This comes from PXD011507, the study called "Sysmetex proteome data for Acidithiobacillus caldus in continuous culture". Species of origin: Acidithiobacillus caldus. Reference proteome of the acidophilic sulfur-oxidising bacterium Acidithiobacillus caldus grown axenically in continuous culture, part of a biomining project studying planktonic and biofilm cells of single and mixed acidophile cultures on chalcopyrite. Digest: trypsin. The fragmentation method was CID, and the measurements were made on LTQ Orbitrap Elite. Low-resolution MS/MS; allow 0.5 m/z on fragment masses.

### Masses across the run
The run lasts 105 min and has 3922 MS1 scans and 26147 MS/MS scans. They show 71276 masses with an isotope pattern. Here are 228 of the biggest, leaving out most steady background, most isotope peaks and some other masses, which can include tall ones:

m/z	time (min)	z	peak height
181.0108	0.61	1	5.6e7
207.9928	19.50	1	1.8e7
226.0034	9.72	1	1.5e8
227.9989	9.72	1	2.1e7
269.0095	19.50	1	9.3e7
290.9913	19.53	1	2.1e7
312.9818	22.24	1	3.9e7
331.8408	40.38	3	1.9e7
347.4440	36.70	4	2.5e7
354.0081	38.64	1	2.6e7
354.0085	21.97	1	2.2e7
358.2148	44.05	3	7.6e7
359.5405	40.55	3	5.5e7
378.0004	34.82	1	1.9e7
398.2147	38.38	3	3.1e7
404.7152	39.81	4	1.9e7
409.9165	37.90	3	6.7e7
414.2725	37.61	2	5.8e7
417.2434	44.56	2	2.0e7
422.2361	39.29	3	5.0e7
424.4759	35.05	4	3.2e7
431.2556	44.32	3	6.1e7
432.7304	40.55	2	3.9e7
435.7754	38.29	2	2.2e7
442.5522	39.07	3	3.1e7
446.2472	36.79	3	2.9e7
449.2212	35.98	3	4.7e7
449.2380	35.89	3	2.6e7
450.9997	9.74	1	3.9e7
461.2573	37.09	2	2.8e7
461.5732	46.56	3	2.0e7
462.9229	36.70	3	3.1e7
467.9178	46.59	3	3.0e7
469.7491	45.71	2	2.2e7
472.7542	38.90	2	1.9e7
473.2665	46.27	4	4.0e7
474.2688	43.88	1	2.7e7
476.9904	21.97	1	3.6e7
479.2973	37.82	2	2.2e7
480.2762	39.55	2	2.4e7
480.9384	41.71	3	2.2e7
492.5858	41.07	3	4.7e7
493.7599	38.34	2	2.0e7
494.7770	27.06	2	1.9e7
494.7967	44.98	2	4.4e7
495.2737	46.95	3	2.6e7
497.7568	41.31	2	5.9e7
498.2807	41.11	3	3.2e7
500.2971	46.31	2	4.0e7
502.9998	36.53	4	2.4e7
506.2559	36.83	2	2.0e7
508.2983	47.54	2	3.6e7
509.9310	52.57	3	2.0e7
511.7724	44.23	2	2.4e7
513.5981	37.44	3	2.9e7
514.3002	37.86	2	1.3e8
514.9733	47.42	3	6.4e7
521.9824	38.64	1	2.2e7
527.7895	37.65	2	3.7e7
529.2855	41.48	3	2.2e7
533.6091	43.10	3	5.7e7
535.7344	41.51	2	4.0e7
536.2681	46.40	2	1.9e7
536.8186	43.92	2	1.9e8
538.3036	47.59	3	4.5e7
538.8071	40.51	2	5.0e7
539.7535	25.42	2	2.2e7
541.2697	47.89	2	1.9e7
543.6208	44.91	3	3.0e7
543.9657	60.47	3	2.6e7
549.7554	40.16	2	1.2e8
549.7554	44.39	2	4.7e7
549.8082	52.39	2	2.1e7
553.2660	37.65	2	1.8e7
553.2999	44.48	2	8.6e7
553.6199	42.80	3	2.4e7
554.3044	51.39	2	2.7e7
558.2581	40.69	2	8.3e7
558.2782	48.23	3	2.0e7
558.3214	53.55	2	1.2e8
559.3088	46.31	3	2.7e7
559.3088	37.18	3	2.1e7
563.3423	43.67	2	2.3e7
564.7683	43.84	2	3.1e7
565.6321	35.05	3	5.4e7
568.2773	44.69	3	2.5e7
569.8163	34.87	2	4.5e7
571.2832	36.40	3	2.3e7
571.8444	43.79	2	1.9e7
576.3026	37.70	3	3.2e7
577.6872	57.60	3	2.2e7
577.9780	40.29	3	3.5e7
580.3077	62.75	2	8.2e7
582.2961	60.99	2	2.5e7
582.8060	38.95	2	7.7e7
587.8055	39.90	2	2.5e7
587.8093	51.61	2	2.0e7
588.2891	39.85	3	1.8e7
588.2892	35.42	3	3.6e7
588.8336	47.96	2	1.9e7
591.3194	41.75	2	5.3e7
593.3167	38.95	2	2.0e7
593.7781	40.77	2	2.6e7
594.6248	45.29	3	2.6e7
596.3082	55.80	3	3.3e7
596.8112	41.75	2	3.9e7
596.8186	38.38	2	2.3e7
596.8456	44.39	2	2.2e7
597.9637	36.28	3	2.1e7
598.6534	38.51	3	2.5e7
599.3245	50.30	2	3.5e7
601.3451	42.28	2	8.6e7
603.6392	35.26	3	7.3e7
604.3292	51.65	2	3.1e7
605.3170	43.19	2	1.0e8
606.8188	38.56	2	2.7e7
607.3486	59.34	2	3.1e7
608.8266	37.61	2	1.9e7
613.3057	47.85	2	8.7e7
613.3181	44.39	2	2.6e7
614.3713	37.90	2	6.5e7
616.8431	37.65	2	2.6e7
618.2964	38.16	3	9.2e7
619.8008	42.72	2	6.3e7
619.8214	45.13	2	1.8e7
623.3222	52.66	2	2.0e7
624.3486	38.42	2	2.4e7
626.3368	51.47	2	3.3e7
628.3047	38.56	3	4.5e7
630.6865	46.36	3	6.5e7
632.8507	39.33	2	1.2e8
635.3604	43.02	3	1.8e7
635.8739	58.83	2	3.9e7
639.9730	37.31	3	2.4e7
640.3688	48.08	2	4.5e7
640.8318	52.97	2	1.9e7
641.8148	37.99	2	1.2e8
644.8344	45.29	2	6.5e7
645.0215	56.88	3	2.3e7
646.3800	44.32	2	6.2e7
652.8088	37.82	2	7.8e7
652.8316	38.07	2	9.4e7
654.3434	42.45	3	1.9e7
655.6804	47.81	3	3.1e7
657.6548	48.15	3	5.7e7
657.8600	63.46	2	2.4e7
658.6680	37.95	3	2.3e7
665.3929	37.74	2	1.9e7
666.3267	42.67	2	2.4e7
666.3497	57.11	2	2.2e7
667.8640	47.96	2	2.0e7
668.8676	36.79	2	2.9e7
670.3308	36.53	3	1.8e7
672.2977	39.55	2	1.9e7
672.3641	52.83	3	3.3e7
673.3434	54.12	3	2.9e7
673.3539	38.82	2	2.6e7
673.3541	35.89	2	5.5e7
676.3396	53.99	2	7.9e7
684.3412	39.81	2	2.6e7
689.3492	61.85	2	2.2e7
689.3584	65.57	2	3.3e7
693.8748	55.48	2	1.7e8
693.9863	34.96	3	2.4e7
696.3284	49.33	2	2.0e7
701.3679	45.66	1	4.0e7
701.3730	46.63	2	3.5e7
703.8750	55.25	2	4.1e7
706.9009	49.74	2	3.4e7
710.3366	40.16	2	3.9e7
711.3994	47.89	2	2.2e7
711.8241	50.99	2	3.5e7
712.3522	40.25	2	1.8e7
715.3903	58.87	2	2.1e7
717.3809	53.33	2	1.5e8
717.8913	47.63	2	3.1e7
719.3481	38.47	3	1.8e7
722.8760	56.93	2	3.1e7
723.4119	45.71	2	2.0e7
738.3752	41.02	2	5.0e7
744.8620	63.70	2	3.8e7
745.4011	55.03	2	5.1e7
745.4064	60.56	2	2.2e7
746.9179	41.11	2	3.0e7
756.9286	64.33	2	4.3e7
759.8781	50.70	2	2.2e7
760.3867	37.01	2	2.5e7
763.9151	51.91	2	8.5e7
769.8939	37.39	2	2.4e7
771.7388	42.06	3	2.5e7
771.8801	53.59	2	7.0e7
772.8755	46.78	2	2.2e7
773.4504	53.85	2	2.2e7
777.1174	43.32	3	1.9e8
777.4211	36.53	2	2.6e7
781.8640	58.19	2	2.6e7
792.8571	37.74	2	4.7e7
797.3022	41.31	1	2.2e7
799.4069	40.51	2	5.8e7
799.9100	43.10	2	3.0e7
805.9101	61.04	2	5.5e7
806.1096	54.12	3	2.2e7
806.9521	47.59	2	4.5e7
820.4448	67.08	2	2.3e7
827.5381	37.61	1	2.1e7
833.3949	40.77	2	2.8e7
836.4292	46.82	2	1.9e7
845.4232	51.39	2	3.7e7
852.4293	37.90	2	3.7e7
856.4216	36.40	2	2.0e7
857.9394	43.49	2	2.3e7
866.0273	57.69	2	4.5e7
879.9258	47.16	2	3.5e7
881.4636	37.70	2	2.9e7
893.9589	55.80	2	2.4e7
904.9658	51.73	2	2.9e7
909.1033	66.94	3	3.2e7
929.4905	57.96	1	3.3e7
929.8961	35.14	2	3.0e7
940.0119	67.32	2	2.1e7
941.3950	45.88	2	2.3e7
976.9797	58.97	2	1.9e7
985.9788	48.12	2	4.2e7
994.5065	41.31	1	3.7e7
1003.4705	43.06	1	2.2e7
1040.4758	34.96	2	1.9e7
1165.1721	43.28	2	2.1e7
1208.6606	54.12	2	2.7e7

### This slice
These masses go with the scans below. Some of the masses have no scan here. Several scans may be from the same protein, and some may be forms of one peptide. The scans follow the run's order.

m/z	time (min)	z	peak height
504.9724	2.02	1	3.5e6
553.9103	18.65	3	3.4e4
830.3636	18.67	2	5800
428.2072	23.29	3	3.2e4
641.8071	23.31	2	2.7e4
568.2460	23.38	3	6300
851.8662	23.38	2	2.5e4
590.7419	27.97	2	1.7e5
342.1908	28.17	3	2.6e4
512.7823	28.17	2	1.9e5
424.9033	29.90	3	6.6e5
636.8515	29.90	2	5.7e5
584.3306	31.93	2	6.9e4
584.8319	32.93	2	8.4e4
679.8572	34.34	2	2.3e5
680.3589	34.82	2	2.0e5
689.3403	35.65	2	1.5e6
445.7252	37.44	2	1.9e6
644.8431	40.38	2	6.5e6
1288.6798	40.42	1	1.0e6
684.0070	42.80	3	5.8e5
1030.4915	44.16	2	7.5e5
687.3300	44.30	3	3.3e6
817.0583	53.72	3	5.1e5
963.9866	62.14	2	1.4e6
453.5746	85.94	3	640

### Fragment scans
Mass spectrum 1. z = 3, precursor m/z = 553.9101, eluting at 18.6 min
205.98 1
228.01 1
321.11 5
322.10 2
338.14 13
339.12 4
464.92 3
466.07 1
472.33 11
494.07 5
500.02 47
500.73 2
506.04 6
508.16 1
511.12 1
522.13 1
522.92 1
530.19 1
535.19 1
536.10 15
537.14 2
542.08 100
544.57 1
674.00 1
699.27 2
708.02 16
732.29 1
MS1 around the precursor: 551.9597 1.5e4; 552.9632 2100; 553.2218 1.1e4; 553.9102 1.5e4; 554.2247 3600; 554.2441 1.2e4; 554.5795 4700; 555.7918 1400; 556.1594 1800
Candidate peptides: {"GSTPEGKAEADSDTASH": "high"}
Protein: Phage shock protein A (BAE27_15625, A0A1E7YIJ3)
Ion assignments: {"y14^2+": 708.02, "y15^3+ +T": 506.04, "b10^2+": 464.92, "y15-H2O^3+": 500.02, "b5 or y14^3+": 472.33}

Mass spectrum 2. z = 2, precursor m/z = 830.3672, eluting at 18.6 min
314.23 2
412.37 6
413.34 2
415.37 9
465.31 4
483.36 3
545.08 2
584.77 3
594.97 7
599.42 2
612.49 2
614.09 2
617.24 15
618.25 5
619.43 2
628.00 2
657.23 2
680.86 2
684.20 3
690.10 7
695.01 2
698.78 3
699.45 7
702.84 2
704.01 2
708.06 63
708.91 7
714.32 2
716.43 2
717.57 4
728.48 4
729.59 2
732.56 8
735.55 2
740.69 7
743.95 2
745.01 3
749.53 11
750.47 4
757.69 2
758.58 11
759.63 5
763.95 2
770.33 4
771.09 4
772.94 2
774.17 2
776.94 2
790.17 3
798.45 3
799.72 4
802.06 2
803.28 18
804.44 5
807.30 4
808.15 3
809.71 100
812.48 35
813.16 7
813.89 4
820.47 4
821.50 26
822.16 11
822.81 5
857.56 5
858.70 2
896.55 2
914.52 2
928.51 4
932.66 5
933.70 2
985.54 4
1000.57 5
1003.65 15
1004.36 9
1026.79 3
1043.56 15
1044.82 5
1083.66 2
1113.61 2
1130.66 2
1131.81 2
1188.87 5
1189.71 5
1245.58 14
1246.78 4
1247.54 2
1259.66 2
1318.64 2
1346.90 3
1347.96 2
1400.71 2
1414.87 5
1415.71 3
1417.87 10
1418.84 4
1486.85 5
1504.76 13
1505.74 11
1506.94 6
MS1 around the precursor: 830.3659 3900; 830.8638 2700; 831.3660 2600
Candidate peptides: {"GSTPEGKAEADSDTASH": "high"}
Protein: Phage shock protein A (BAE27_15625, A0A1E7YIJ3)
Ion assignments: {"y3 +ASH": 314.23, "y4 +T": 415.37, "y6 +SD": 617.24, "y7 +D": 732.56, "y8 +A": 803.28, "y10 +AE": 1003.65, "y14": 1414.87, "y14^2+": 708.06, "y15^2+ +T": 758.58, "b8": 728.48, "b9 +E": 857.56, "b10 +A": 928.51, "b11 +D": 1043.56, "b12 +S": 1130.66, "b13 +D": 1245.58, "b15 +TA": 1417.87, "b16 +S": 1504.76, "y6-H2O": 599.42, "y7-H2O": 714.32, "y9-H2O": 914.52, "y10-H2O": 985.54, "y15-H2O^2+": 749.53, "b15-NH3": 1400.71, "b16-H2O": 1486.85, "parent-H2O^2+": 821.50, "y6 isotope": 618.25, "y8 isotope": 804.44, "b9 isotope": 858.70, "y14 isotope": 1415.71, "b15 isotope": 1418.84, "b16 isotope": 1505.74}

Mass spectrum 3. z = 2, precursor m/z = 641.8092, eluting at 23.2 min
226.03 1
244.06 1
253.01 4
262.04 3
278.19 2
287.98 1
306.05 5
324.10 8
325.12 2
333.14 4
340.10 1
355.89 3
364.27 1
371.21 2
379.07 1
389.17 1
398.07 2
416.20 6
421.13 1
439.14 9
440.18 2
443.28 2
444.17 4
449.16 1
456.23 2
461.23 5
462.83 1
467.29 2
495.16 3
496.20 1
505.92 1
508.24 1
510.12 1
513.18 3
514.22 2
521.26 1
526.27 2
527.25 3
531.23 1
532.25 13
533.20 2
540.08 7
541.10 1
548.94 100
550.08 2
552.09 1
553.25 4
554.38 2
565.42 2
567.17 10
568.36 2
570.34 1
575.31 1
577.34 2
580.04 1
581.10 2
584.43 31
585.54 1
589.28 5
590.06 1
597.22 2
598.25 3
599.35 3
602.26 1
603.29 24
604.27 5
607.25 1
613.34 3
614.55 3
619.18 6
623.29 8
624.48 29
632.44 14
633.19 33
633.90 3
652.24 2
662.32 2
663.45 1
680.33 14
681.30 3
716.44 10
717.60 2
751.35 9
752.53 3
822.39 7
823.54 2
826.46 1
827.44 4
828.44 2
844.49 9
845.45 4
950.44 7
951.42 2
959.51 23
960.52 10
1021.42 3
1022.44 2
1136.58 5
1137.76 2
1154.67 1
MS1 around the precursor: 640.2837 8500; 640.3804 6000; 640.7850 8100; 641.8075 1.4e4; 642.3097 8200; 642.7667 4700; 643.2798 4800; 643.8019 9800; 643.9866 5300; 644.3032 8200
Candidate peptides: {"DAHDQIAAQADK": "very high"}
Protein: Phage shock protein A (BAE27_15625, A0A1E7YIJ3)
Ion assignments: {"y2 +DK": 262.04, "y3 +A": 333.14, "y4 +Q": 461.23, "y5 +A": 532.25, "y6 +A": 603.29, "y7 +I": 716.44, "y8 +Q": 844.49, "y9 +D": 959.51, "y10^2+ +H": 548.94, "y11^2+ +A": 584.43, "b3 +DAH": 324.10, "b4 +D": 439.14, "b5 +Q": 567.17, "b6 +I": 680.33, "b7 +A": 751.35, "b8 +A": 822.39, "b9 +Q": 950.44, "b10 +A": 1021.42, "b11 +D": 1136.58, "y4-NH3": 444.17, "y8-NH3": 827.44, "b3-H2O": 306.05, "parent-H2O^2+": 633.19, "b4 isotope": 440.18, "y5 isotope": 533.20, "b5 isotope": 568.36, "y6 isotope": 604.27, "b6 isotope": 681.30, "y7 isotope": 717.60, "b7 isotope": 752.53, "b8 isotope": 823.54, "y8-NH3 isotope": 828.44, "y8 isotope": 845.45, "b9 isotope": 951.42, "y9 isotope": 960.52, "b10 isotope": 1022.44, "b11 isotope": 1137.76}

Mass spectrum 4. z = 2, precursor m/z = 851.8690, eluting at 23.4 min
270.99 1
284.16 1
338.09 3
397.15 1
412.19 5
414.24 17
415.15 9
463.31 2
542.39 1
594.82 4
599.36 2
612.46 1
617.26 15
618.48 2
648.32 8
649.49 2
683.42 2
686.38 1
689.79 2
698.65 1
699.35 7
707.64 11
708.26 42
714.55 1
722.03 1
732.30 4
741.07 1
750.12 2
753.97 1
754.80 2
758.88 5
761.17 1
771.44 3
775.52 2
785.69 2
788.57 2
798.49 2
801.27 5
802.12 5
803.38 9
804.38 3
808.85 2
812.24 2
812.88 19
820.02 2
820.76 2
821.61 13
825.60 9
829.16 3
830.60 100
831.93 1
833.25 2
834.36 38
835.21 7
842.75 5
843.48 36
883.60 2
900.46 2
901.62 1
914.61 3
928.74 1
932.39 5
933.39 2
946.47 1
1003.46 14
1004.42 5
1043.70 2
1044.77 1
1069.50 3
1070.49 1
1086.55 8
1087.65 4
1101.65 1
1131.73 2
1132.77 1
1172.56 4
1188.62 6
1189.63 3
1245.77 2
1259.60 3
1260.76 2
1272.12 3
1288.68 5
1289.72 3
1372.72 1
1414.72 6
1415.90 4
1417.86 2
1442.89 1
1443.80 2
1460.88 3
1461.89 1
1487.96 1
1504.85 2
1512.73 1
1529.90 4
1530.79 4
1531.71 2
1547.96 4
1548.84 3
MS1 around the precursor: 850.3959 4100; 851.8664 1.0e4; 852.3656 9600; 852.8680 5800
Relative to scan 2, the neutral mass is about 43.00 Da heavier. The peaks in common include that scan's y6, y7, y8, y10, y14 and y14^2+. Moved by the same mass: that scan's b8 to 771.44, b9 to 900.46, b11 to 1086.55, b13 to 1288.68.
Candidate peptides: {"[Carbamyl]-GSTPEGKAEADSDTASH": "high"}
Protein: Phage shock protein A (BAE27_15625, A0A1E7YIJ3)
Ion assignments: {"y6": 617.26, "y7 +D": 732.30, "y8 +A": 803.38, "y9 +E": 932.39, "y10 +A": 1003.46, "y12 +GK": 1188.62, "y12^2+": 594.82, "y14 +PE": 1414.72, "y14^2+": 708.26, "y16^2+ +ST": 802.12, "b8": 771.44, "b9 +E": 900.46, "b11 +AD": 1086.55, "b13 +SD": 1288.68, "b7-NH3": 683.42, "b11-NH3": 1069.50, "b16-NH3": 1530.79, "y8 isotope": 804.38, "b9 isotope": 901.62, "y9 isotope": 933.39, "y10 isotope": 1004.42, "b11-NH3 isotope": 1070.49, "b11 isotope": 1087.65, "y12 isotope": 1189.63, "b13 isotope": 1289.72, "y14 isotope": 1415.90, "b16-NH3 isotope": 1531.71}

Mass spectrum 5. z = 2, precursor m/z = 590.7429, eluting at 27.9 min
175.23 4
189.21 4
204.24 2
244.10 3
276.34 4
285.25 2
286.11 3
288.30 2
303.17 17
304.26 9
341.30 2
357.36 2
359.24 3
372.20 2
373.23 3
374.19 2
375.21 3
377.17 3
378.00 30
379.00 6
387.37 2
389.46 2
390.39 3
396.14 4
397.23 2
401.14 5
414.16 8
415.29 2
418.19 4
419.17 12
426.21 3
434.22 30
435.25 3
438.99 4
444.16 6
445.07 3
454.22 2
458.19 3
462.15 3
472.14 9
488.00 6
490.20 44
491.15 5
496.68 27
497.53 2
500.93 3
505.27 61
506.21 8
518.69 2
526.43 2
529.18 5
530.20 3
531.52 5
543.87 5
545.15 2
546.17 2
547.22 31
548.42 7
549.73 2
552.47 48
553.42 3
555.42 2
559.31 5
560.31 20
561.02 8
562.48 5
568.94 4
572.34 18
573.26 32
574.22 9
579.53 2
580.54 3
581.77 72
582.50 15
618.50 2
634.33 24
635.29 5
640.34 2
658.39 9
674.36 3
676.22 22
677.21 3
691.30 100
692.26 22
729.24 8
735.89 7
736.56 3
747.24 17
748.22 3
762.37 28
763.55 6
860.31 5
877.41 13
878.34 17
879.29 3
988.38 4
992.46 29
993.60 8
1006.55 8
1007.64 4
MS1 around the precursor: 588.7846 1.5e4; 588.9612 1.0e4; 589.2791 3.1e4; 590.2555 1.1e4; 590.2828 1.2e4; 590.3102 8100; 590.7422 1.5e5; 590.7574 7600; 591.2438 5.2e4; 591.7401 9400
Candidate peptides: {"GMDDAGEAMQR": "very high"}
Protein: Phage shock protein A (BAE27_15625, A0A1E7YIJ3)
Ion assignments: {"y1 +R": 175.23, "y2 +Q": 303.17, "y3 +M": 434.22, "y4 +A": 505.27, "y5 +E": 634.33, "y6 +G": 691.30, "y7 +A": 762.37, "y8 +D": 877.41, "y9 +D": 992.46, "y9^2+": 496.68, "b4": 419.17, "b5 +A": 490.20, "b6 +G": 547.22, "b7 +E": 676.22, "b8 +A": 747.24, "b9 +M": 878.34, "b4-H2O": 401.14, "b5-H2O": 472.14, "b6-H2O": 529.18, "b8-H2O": 729.24, "b10-H2O": 988.38, "parent-H2O^2+": 581.77, "y3 isotope": 435.25, "b5 isotope": 491.15, "y4 isotope": 506.21, "b6 isotope": 548.42, "y5 isotope": 635.29, "b7 isotope": 677.21, "y6 isotope": 692.26, "b8 isotope": 748.22, "y7 isotope": 763.55, "b9 isotope": 879.29, "y9 isotope": 993.60}

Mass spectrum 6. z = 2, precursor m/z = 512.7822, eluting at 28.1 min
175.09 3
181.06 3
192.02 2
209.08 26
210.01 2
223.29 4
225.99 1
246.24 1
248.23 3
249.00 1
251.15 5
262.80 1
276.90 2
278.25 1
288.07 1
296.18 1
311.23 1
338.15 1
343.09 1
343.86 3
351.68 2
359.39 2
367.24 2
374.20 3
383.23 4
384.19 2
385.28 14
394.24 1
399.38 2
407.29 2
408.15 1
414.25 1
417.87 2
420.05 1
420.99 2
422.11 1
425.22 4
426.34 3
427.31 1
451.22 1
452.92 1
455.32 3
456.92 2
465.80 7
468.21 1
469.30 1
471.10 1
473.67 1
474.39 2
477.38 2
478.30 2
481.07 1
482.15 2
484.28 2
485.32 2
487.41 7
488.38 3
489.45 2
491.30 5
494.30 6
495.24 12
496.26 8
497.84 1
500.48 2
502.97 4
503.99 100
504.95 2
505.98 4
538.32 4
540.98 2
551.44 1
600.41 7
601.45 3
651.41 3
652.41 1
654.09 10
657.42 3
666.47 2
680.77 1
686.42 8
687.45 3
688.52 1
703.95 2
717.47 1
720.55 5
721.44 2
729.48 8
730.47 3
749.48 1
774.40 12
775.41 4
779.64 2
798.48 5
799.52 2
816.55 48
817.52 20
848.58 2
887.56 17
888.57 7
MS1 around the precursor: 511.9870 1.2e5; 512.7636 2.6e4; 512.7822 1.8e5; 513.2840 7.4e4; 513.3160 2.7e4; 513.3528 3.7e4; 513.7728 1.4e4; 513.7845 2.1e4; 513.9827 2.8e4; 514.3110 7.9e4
Candidate peptides: {"HASEILQAR": "very high"}
Protein: Phage shock protein A (BAE27_15625, A0A1E7YIJ3)
Ion assignments: {"y1 +R": 175.09, "y3 +QA": 374.20, "y4 +L": 487.41, "y5 +I": 600.41, "y6 +E": 729.48, "y7 +S": 816.55, "y8 +A": 887.56, "b2 +HA": 209.08, "b4 +SE": 425.22, "b5 +I": 538.32, "b6 +L": 651.41, "y7-H2O": 798.48, "b4-H2O": 407.29, "a2": 181.06, "parent-H2O^2+": 503.99, "y4 isotope": 488.38, "y5 isotope": 601.45, "b6 isotope": 652.41, "y6 isotope": 730.47, "y7 isotope": 817.52, "y8 isotope": 888.57}

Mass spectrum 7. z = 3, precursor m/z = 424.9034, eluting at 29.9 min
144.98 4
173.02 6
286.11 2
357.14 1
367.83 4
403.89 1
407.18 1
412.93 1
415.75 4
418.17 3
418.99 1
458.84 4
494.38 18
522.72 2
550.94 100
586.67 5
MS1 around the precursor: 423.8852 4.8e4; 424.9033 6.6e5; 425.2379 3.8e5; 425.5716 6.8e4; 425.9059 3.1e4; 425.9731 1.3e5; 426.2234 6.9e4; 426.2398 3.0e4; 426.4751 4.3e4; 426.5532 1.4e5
Candidate peptides: {"TALAANREDLAK": "high"}
Protein: Phage shock protein A (BAE27_15625, A0A1E7YIJ3)
Ion assignments: {"y8^2+": 458.84, "y9^2+ +A": 494.38, "y10^2+ +L": 550.94, "y10^3+": 367.83, "y11^2+ +A": 586.67, "b2 +TA": 173.02, "b3 +L": 286.11, "b4 +A": 357.14, "a2": 144.98}

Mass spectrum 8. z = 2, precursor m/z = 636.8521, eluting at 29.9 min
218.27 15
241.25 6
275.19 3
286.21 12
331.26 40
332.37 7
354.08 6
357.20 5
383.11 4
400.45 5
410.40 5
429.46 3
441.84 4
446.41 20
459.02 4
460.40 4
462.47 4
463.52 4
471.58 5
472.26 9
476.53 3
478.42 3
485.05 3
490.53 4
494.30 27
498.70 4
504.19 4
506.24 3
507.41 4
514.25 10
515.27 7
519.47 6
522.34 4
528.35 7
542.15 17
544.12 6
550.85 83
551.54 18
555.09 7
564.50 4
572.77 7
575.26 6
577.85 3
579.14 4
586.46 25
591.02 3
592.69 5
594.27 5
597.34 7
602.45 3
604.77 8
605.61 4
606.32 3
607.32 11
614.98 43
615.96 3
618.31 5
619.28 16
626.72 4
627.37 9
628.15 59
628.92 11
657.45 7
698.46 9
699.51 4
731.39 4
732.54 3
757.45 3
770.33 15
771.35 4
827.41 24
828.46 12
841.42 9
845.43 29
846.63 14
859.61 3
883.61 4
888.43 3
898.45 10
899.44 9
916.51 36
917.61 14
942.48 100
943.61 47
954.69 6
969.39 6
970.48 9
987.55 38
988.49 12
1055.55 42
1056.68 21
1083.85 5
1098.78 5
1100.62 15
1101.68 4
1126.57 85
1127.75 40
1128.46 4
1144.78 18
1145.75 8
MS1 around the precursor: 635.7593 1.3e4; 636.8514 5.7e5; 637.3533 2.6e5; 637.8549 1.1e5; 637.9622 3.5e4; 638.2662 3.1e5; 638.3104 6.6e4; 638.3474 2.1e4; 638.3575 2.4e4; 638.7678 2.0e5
The same neutral mass as scan 7, at another charge and at about the same time. Recurring here: that scan's b3, b4, y9^2+, y10^2+ and y11^2+.
Candidate peptides: {"TALAANREDLAK": "very high"}
Protein: Phage shock protein A (BAE27_15625, A0A1E7YIJ3)
Ion assignments: {"y2 +AK": 218.27, "y3 +L": 331.26, "y4 +D": 446.41, "y5 +E": 575.26, "y6 +R": 731.39, "y7 +N": 845.43, "y8 +A": 916.51, "y9 +A": 987.55, "y9^2+": 494.30, "y10 +L": 1100.62, "y10^2+": 550.85, "y11^2+ +A": 586.46, "b3 +TAL": 286.21, "b4 +A": 357.20, "b7 +ANR": 698.46, "b8 +E": 827.41, "b9 +D": 942.48, "b10 +L": 1055.55, "b11 +A": 1126.57, "y8-H2O": 898.45, "y9-NH3": 970.48, "parent-H2O^2+": 628.15, "b7 isotope": 699.51, "y7 isotope": 846.63, "y8 isotope": 917.61, "b9 isotope": 943.61, "y9 isotope": 988.49, "b10 isotope": 1056.68, "y10 isotope": 1101.68, "b11 isotope": 1127.75}

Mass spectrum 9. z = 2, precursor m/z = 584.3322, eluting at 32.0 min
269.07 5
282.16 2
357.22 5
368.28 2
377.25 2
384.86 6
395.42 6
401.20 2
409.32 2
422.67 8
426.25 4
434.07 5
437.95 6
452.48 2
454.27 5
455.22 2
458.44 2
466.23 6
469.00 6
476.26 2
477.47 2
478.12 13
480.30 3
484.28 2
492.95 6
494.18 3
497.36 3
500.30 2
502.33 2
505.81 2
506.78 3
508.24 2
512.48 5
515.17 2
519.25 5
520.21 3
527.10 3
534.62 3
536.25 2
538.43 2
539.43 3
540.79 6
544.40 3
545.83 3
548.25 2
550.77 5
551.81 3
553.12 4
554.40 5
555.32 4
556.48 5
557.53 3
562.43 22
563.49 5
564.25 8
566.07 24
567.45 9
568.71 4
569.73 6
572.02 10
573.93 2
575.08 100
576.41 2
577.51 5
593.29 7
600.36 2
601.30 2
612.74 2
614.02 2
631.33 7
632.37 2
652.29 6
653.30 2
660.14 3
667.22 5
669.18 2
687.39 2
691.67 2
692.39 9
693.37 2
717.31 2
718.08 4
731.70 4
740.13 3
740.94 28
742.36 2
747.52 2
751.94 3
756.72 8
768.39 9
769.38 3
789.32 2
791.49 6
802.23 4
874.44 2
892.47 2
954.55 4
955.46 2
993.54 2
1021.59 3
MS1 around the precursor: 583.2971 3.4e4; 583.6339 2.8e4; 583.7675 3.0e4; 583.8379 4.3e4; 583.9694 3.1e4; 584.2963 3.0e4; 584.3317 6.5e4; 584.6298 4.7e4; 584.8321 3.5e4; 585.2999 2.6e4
Candidate peptides: {"RHLADVVTEK": "very high"}
Protein: Phage shock protein A (BAE27_15625, A0A1E7YIJ3)
Ion assignments: {"y3 +TEK": 377.25, "y4 +V": 476.26, "b4": 478.12, "b5 +D": 593.29, "b6 +V": 692.39, "b7 +V": 791.49, "b8 +T": 892.47, "b9 +E": 1021.59, "b6 isotope": 693.37}

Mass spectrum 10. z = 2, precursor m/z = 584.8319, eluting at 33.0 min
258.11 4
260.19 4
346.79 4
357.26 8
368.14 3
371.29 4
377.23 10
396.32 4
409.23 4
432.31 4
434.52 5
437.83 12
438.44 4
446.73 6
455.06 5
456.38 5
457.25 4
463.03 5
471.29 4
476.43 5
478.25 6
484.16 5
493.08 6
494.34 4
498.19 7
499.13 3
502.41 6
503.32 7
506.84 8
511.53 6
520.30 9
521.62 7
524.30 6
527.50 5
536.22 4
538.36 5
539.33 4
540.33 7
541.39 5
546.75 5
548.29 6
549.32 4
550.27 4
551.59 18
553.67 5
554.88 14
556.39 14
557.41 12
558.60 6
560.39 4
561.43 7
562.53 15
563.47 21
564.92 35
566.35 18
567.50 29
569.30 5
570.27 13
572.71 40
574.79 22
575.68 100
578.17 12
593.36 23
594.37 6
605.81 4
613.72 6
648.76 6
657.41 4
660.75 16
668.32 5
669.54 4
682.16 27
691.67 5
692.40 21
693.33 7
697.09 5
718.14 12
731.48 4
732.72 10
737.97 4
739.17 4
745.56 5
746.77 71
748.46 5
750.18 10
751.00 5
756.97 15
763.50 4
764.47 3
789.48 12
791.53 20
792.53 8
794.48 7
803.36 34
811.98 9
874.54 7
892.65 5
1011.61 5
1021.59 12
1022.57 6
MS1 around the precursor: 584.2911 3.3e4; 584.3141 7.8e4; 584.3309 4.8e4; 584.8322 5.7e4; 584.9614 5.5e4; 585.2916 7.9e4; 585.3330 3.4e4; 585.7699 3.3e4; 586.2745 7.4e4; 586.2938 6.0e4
Candidate peptides: {"RHLADVVTEK with an M+1 precursor": "very high"}
Protein: Phage shock protein A (BAE27_15625, A0A1E7YIJ3)
Ion assignments: {"y3 +TEK": 377.23, "y4 +V": 476.43, "y9": 1011.61, "b4": 478.25, "b5 +D": 593.36, "b6 +V": 692.40, "b7 +V": 791.53, "b9 +TE": 1021.59, "y8^2+ or b8-H2O^2+": 437.83, "parent-H2O^2+": 575.68, "b5 isotope": 594.37, "b6 isotope": 693.33, "b7 isotope": 792.53, "b9 isotope": 1022.57}

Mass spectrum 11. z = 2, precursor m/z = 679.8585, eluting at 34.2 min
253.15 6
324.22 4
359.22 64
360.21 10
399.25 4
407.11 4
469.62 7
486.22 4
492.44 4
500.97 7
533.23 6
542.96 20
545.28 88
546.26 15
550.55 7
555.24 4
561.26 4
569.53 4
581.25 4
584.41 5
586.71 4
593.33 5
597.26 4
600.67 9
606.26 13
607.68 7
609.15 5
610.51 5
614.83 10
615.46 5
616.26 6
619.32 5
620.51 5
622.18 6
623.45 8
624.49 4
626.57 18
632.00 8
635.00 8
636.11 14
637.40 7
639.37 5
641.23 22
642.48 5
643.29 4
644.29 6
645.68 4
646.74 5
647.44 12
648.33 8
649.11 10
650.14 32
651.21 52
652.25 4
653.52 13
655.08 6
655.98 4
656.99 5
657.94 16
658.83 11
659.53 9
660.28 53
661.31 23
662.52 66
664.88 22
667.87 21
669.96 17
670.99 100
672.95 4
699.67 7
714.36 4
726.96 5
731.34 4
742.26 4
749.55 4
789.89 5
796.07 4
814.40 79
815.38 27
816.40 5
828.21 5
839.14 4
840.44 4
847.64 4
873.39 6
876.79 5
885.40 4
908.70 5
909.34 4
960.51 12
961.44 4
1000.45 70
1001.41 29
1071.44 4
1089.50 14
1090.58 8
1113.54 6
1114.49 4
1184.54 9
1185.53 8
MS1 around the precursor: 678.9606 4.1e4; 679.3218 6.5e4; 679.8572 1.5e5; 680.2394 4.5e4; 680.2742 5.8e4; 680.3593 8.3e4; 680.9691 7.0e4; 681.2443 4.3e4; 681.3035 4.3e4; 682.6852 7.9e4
Candidate peptides: {"LRESGGVDADLAR": "very high"}
Protein: Phage shock protein A (BAE27_15625, A0A1E7YIJ3)
Ion assignments: {"y3 +LAR": 359.22, "y5 +AD": 545.28, "y6 +D": 660.28, "y9 +GGV": 873.39, "y10 +S": 960.51, "y11 +E": 1089.50, "y12^2+ +R": 623.45, "b3 +LRE": 399.25, "b4 +S": 486.22, "b8": 814.40, "b9 +A": 885.40, "b10 +D": 1000.45, "b11 +L": 1113.54, "b12 +A": 1184.54, "y11-H2O": 1071.44, "b2-NH3": 253.15, "parent-H2O^2+": 670.99, "y3 isotope": 360.21, "y5 isotope": 546.26, "y6 isotope": 661.31, "b8 isotope": 815.38, "y10 isotope": 961.44, "b10 isotope": 1001.41, "y11 isotope": 1090.58, "b11 isotope": 1114.49, "b12 isotope": 1185.53}

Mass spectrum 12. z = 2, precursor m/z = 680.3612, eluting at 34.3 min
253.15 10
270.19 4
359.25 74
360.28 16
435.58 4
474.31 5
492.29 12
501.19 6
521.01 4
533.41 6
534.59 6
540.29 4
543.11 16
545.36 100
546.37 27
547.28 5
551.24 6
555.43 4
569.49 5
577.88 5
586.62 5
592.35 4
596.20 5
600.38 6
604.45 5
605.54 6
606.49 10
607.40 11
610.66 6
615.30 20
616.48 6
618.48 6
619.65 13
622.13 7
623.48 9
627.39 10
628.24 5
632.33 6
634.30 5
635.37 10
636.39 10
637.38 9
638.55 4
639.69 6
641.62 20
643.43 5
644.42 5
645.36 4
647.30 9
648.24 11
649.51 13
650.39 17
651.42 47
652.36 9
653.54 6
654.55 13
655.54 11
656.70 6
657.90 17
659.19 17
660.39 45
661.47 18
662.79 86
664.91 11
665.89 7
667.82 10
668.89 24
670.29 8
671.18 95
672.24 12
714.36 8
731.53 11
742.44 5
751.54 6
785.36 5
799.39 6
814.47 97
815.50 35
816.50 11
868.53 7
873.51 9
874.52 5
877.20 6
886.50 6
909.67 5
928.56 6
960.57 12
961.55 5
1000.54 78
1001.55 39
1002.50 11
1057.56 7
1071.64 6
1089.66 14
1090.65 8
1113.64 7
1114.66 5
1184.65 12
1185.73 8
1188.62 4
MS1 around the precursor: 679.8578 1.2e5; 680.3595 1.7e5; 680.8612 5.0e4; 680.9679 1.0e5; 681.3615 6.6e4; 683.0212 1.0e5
Candidate peptides: {"LRESGGVDADLAR with an M+1 precursor": "very high"}
Protein: Phage shock protein A (BAE27_15625, A0A1E7YIJ3)
Ion assignments: {"y3 +LAR": 359.25, "y4 +D": 474.31, "y5 +A": 545.36, "y6 +D": 660.39, "y8 +GV": 816.50, "y9 +G": 873.51, "y10 +S": 960.57, "y11 +E": 1089.66, "y12^2+ +R": 623.48, "b2 +LR": 270.19, "b6": 600.38, "b8 +VD": 814.47, "b10 +AD": 1000.54, "b11 +L": 1113.64, "b12 +A": 1184.65, "y6-NH3": 643.43, "y7-NH3": 742.44, "y11-H2O": 1071.64, "b2-NH3": 253.15, "b9-NH3": 868.53, "parent-H2O^2+": 671.18, "y3 isotope": 360.28, "y5 isotope": 546.37, "y6 isotope": 661.47, "b8 isotope": 815.50, "y9 isotope": 874.52, "y10 isotope": 961.55, "b10 isotope": 1001.55, "y11 isotope": 1090.65, "b11 isotope": 1114.66, "b12 isotope": 1185.73}

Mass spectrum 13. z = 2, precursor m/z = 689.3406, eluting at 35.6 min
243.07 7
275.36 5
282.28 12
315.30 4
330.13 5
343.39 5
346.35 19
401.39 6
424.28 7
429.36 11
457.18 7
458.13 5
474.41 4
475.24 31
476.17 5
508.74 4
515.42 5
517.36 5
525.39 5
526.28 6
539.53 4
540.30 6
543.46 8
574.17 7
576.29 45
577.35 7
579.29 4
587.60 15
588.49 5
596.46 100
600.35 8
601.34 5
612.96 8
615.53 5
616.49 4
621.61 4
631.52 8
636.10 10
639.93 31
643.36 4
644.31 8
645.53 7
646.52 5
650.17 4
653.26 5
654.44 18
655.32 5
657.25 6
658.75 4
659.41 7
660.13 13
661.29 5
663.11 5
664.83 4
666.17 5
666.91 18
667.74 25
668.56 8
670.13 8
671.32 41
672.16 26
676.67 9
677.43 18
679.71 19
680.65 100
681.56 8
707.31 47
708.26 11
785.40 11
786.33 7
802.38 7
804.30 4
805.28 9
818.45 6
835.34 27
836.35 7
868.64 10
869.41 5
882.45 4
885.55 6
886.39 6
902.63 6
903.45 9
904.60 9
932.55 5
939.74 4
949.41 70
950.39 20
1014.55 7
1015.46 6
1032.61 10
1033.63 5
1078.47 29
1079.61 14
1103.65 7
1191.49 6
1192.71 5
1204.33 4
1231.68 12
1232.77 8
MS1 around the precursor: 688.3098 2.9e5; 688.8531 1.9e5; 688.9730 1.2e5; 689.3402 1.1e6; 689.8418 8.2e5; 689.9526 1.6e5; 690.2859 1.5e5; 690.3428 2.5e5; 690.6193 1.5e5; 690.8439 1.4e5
Candidate peptides: {"VSLENQMTEAQK": "very high"}
Protein: Phage shock protein A (BAE27_15625, A0A1E7YIJ3)
Ion assignments: {"y3 +AQK": 346.35, "y4 +E": 475.24, "y5 +T": 576.29, "y6 +M": 707.31, "y7 +Q": 835.34, "y8 +N": 949.41, "y9 +E": 1078.47, "y10 +L": 1191.49, "y10^2+": 596.46, "y11^2+ +S": 639.93, "b4": 429.36, "b6 +NQ": 671.32, "b7 +M": 802.38, "b8 +T": 903.45, "b11 +EAQ": 1231.68, "y4-H2O": 457.18, "y7-NH3": 818.45, "b3-H2O": 282.28, "b5-NH3": 526.28, "b6-H2O": 653.26, "b7-NH3": 785.40, "b8-NH3": 886.39, "a6": 643.36, "parent-H2O^2+": 680.65, "y4 isotope": 476.17, "y5 isotope": 577.35, "y6 isotope": 708.26, "b7-NH3 isotope": 786.33, "y7 isotope": 836.35, "y8 isotope": 950.39, "y9 isotope": 1079.61, "b11 isotope": 1232.77}

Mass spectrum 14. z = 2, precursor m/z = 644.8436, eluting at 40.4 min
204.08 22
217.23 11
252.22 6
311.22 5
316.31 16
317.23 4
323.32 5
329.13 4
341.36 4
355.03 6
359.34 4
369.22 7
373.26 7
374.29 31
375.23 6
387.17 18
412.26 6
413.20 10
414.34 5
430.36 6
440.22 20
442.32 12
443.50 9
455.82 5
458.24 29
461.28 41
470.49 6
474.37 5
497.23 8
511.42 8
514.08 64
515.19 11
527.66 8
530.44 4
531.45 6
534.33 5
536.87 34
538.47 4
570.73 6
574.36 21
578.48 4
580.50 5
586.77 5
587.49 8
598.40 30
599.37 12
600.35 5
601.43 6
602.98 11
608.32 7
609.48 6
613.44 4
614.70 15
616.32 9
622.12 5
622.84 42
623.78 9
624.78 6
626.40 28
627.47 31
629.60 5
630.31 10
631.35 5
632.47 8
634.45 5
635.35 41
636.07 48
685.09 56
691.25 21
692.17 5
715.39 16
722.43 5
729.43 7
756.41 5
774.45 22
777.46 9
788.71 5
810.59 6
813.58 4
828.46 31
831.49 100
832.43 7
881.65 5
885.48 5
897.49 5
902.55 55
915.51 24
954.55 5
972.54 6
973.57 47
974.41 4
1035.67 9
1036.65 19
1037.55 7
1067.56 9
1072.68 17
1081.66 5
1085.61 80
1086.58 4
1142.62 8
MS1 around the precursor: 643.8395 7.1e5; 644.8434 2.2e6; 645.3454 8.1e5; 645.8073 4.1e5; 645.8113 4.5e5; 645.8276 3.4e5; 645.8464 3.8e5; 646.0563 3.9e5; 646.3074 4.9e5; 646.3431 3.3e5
Candidate peptides: {"SEVAAGEALSGIGK": "very high"}
Protein: Phage shock protein A (BAE27_15625, A0A1E7YIJ3)
Ion assignments: {"y2 +GK": 204.08, "y3 +I": 317.23, "y4 +G": 374.29, "y5 +S": 461.28, "y6 +L": 574.36, "y8 +EA": 774.45, "y9 +G": 831.49, "y10 +A": 902.55, "y11 +A": 973.57, "y12 +V": 1072.68, "y12^2+": 536.87, "b2 +SE": 217.23, "b3 +V": 316.31, "b4 +A": 387.17, "b5 +A": 458.24, "b8 +GEA": 715.39, "b9 +L": 828.46, "b10 +S": 915.51, "b11 +G": 972.54, "b12 +I": 1085.61, "b13 +G": 1142.62, "y8-H2O": 756.41, "y9-H2O": 813.58, "y10-NH3": 885.48, "b4-H2O": 369.22, "b5-H2O": 440.22, "b6-H2O": 497.23, "b7-H2O": 626.40, "b10-H2O": 897.49, "b11-H2O": 954.55, "b12-H2O": 1067.56, "a7": 616.32, "parent-H2O^2+": 636.07, "y4 isotope": 375.23, "y9 isotope": 832.43, "y11 isotope": 974.41, "b12 isotope": 1086.58}

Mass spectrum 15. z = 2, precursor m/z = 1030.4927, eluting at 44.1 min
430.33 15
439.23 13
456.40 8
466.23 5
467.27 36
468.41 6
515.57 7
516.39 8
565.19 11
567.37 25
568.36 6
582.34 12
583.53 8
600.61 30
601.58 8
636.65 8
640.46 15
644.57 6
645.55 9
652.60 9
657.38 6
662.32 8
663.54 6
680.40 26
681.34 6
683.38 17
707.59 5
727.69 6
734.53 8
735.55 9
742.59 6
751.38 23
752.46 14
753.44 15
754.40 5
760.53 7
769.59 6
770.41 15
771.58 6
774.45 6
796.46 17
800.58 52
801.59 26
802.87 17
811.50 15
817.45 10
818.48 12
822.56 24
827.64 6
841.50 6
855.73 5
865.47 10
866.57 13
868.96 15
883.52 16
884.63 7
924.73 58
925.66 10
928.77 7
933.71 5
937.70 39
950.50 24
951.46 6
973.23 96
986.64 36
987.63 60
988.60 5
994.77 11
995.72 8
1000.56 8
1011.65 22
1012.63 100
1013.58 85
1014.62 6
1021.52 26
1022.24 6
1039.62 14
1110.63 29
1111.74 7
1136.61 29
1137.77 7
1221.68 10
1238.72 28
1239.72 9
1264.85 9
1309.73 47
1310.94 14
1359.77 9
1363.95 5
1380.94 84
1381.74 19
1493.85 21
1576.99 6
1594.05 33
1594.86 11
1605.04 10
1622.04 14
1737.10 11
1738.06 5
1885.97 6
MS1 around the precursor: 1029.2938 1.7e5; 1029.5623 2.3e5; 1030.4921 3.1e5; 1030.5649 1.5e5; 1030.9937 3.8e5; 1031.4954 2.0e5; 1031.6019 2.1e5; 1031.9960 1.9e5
Against scan 3, this peptide measures about 777.37 Da heavier. Shared peaks include scan 3's b4, b5, b6, b7, b8, b9, b10 and b11. Shifted by that mass: that scan's y2 to 1039.62 (y8 here), y3 to 1110.63 (y9 here), y4 to 1238.72 (y10 here), y5 to 1309.73 (y11 here), y6 to 1380.94 (y12 here).
Candidate peptides: {"DAHDQIAAQADKLTDYER": "very high"}
Protein: Phage shock protein A (BAE27_15625, A0A1E7YIJ3)
Ion assignments: {"y3 +YER": 467.27, "y4 +D": 582.34, "y5 +T": 683.38, "y6 +L": 796.46, "y7 +K": 924.73, "y8 +D": 1039.62, "y9 +A": 1110.63, "y10 +Q": 1238.72, "y11 +A": 1309.73, "y12 +A": 1380.94, "y13 +I": 1493.85, "y14 +Q": 1622.04, "y14^2+": 811.50, "y15^2+ +D": 868.96, "y16^2+ +H": 937.70, "y17^2+ +A": 973.23, "b4": 439.23, "b5 +Q": 567.37, "b6 +I": 680.40, "b7 +A": 751.38, "b8 +A": 822.56, "b9 +Q": 950.50, "b10 +A": 1021.52, "b11 +D": 1136.61, "b17": 1885.97, "y10-NH3": 1221.68, "b6-H2O": 662.32, "b7-NH3": 734.53, "b13-H2O": 1359.77, "y3 isotope": 468.41, "b5 isotope": 568.36, "b6 isotope": 681.34, "b7 isotope": 752.46, "y7 isotope": 925.66, "b9 isotope": 951.46, "y9 isotope": 1111.74, "b11 isotope": 1137.77, "y10 isotope": 1239.72}

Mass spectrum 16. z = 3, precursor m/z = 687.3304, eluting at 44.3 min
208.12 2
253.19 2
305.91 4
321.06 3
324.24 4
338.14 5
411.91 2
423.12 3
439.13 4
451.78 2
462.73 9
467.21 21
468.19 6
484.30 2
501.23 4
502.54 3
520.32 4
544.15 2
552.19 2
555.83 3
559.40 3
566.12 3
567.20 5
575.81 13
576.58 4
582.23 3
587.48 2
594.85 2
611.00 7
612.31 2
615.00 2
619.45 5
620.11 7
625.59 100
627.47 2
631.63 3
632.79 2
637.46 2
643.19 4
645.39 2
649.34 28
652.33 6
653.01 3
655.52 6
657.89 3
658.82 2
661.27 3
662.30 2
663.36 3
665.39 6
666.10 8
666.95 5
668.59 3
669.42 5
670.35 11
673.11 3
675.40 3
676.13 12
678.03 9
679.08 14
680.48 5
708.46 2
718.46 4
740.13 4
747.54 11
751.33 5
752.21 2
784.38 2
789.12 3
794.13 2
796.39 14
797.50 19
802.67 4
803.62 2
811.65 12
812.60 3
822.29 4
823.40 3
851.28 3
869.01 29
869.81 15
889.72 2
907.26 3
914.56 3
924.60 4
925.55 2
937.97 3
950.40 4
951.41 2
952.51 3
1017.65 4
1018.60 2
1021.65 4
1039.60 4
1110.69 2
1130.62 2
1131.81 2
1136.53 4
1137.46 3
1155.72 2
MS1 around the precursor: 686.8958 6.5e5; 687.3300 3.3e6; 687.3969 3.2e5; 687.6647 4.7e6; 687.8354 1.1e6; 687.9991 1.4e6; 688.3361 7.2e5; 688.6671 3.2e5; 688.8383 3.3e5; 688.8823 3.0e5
Same neutral mass as scan 15, in a different charge state and at about the same time. The peaks in common include that scan's y3, y4, y6, y7, y8, y9, y14^2+ and y15^2+.
Candidate peptides: {"DAHDQIAAQADKLTDYER": "very high"}
Protein: Phage shock protein A (BAE27_15625, A0A1E7YIJ3)
Ion assignments: {"y3 +YER": 467.21, "y4 +D": 582.23, "y6 +LT": 796.39, "y7 +K": 924.60, "y7^2+": 462.73, "y8 +D": 1039.60, "y9 +A": 1110.69, "y13^2+": 747.54, "y14^2+ +Q": 811.65, "y15^2+ +D": 869.01, "y16^3+ +H": 625.59, "y17^3+ +A": 649.34, "b3 +DAH": 324.24, "b4 +D": 439.13, "b5 +Q": 567.20, "b7 +IA": 751.33, "b8 +A": 822.29, "b9 +Q": 950.40, "b11 +AD": 1136.53, "b15^2+": 797.50, "y3 isotope": 468.19, "b7 isotope": 752.21, "b8 isotope": 823.40, "y7 isotope": 925.55, "b9 isotope": 951.41, "b11 isotope": 1137.46}

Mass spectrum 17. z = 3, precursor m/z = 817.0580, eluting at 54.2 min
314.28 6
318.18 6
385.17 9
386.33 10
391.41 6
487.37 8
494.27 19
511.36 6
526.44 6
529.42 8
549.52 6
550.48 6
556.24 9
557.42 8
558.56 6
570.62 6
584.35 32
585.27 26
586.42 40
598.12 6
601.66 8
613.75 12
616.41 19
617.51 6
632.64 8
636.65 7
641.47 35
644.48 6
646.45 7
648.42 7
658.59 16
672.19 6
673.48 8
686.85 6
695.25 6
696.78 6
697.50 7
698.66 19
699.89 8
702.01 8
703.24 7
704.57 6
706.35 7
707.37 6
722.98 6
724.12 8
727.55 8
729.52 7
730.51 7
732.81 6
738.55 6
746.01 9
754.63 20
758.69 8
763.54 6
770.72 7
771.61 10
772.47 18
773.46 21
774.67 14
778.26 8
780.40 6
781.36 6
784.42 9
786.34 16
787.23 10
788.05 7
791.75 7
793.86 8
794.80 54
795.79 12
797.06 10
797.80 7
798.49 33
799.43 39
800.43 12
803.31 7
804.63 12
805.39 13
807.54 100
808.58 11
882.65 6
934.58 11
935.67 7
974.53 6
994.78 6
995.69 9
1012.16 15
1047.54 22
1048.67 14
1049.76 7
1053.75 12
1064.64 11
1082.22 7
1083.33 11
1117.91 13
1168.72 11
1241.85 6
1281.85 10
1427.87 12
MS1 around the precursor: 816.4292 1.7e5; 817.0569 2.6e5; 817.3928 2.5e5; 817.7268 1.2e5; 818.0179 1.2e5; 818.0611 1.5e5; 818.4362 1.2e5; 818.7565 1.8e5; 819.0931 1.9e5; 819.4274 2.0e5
Candidate peptides: {"INHFLNNAEDPSETLDLSYEK": "high"}
Protein: Phage shock protein A (BAE27_15625, A0A1E7YIJ3)
Ion assignments: {"y4": 526.44, "y11^2+": 641.47, "y12^2+ +D": 698.66, "y13^2+ +E": 763.54, "y14^2+ +A": 798.49, "b4-H2O": 494.27, "y20^2+ or b10": 1168.72}

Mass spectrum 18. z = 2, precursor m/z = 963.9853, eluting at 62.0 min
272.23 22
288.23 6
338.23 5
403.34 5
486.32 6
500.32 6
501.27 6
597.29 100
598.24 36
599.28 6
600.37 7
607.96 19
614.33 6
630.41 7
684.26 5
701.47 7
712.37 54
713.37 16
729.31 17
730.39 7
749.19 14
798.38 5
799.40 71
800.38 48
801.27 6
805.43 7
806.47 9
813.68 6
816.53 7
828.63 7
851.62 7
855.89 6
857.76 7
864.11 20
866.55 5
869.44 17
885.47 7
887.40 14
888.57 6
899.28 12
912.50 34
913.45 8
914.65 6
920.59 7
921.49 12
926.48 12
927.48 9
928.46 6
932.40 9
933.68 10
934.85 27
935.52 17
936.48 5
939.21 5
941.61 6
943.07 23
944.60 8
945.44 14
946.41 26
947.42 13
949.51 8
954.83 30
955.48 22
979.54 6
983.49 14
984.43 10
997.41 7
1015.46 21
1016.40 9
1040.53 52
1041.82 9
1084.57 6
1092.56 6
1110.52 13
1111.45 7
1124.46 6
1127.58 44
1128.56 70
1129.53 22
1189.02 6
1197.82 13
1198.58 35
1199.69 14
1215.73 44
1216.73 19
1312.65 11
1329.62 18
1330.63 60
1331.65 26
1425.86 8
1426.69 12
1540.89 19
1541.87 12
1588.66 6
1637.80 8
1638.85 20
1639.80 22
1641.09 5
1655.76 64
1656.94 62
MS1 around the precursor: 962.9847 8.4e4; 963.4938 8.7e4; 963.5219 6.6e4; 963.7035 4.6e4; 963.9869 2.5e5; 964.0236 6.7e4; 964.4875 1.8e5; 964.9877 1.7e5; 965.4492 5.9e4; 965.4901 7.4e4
Candidate peptides: {"AAAVDGLMASGALSDPLDPR": "very high"}
Protein: Phage shock protein A (BAE27_15625, A0A1E7YIJ3)
Ion assignments: {"y2 +PR": 272.23, "y4 +LD": 500.32, "y5 +P": 597.29, "y6 +D": 712.37, "y7 +S": 799.40, "y8 +L": 912.50, "y9 +A": 983.49, "y10 +G": 1040.53, "y11 +S": 1127.58, "y12 +A": 1198.58, "y13 +M": 1329.62, "b8": 729.31, "b10 +AS": 887.40, "b12 +GA": 1015.46, "b13 +L": 1128.56, "b14 +S": 1215.73, "b15 +D": 1330.63, "b17 +PL": 1540.89, "b18 +D": 1655.76, "b10-H2O": 869.44, "b11-H2O": 926.48, "b12-H2O": 997.41, "b18-H2O": 1637.80, "a8": 701.47, "b13-H2O or y11-NH3": 1110.52, "b15-H2O or y13-NH3": 1312.65, "parent-H2O^2+": 954.83, "y6 isotope": 713.37, "b8 isotope": 730.39, "b10 isotope": 888.57, "y8 isotope": 913.45, "b11-H2O isotope": 927.48, "y9 isotope": 984.43, "b12 isotope": 1016.40, "b13 isotope": 1129.53, "y12 isotope": 1199.69, "b14 isotope": 1216.73, "b15 isotope": 1331.65, "b17 isotope": 1541.87, "b18 isotope": 1656.94}

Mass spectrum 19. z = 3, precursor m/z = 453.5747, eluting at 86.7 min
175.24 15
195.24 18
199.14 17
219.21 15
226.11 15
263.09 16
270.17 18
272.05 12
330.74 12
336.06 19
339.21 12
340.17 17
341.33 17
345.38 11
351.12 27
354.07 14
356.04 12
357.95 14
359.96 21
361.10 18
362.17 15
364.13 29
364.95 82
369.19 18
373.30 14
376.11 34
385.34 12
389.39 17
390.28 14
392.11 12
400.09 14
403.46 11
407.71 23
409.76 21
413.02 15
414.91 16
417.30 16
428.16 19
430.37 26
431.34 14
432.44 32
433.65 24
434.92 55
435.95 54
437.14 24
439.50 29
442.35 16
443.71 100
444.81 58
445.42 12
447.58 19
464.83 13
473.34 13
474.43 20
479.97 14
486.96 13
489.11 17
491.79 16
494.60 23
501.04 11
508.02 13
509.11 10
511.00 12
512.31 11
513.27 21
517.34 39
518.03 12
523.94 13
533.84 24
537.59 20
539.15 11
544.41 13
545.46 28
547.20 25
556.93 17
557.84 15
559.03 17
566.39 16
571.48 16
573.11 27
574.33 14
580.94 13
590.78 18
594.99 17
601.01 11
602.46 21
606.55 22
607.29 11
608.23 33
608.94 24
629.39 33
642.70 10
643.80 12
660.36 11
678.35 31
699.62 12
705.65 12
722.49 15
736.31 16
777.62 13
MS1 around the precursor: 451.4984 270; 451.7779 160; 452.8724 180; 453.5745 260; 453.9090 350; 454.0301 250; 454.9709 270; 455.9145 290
Candidate peptides: {"LRESGGVDADLAR": "high"}
Protein: Phage shock protein A (BAE27_15625, A0A1E7YIJ3)
Ion assignments: {"y1 +R": 175.24, "y6": 660.36, "y6^2+": 330.74, "b2 +LR": 270.17, "b8^2+": 407.71, "b9^2+ +A": 443.71, "y11^2+ or y5": 545.46}

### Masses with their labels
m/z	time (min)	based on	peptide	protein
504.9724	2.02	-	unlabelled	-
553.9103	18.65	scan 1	GSTPEGKAEADSDTASH	Phage shock protein A (A0A1E7YIJ3)
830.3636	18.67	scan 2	GSTPEGKAEADSDTASH	Phage shock protein A (A0A1E7YIJ3)
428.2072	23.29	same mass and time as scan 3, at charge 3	DAHDQIAAQADK	Phage shock protein A (A0A1E7YIJ3)
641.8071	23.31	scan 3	DAHDQIAAQADK	Phage shock protein A (A0A1E7YIJ3)
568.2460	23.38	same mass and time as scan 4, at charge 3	[Carbamyl]-GSTPEGKAEADSDTASH	Phage shock protein A (A0A1E7YIJ3)
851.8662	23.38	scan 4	[Carbamyl]-GSTPEGKAEADSDTASH	Phage shock protein A (A0A1E7YIJ3)
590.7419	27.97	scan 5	GMDDAGEAMQR	Phage shock protein A (A0A1E7YIJ3)
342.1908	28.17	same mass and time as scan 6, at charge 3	HASEILQAR	Phage shock protein A (A0A1E7YIJ3)
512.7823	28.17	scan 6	HASEILQAR	Phage shock protein A (A0A1E7YIJ3)
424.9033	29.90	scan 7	TALAANREDLAK	Phage shock protein A (A0A1E7YIJ3)
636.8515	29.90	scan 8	TALAANREDLAK	Phage shock protein A (A0A1E7YIJ3)
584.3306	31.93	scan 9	RHLADVVTEK	Phage shock protein A (A0A1E7YIJ3)
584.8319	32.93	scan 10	RHLADVVTEK with an M+1 precursor	Phage shock protein A (A0A1E7YIJ3)
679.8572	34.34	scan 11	LRESGGVDADLAR	Phage shock protein A (A0A1E7YIJ3)
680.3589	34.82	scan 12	LRESGGVDADLAR with an M+1 precursor	Phage shock protein A (A0A1E7YIJ3)
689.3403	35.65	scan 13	VSLENQMTEAQK	Phage shock protein A (A0A1E7YIJ3)
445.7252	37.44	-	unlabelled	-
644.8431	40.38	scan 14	SEVAAGEALSGIGK	Phage shock protein A (A0A1E7YIJ3)
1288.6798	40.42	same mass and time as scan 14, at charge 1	SEVAAGEALSGIGK	Phage shock protein A (A0A1E7YIJ3)
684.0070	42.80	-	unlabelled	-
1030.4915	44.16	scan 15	DAHDQIAAQADKLTDYER	Phage shock protein A (A0A1E7YIJ3)
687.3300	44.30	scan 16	DAHDQIAAQADKLTDYER	Phage shock protein A (A0A1E7YIJ3)
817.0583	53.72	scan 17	INHFLNNAEDPSETLDLSYEK	Phage shock protein A (A0A1E7YIJ3)
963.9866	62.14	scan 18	AAAVDGLMASGALSDPLDPR	Phage shock protein A (A0A1E7YIJ3)
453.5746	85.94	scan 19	LRESGGVDADLAR	Phage shock protein A (A0A1E7YIJ3)

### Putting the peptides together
- Scans 1, 2, 3, 4, 5, 6, 7, 8, 9, 10, 11, 12, 13, 14, 15, 16, 17, 18 and 19: 12 peptides of Phage shock protein A (BAE27_15625, A0A1E7YIJ3). These scans cover residues 6-35, 45-66, 77-88, 106-123, 148-172, 184-203, 213-225 and 233-249 of its 249 residues.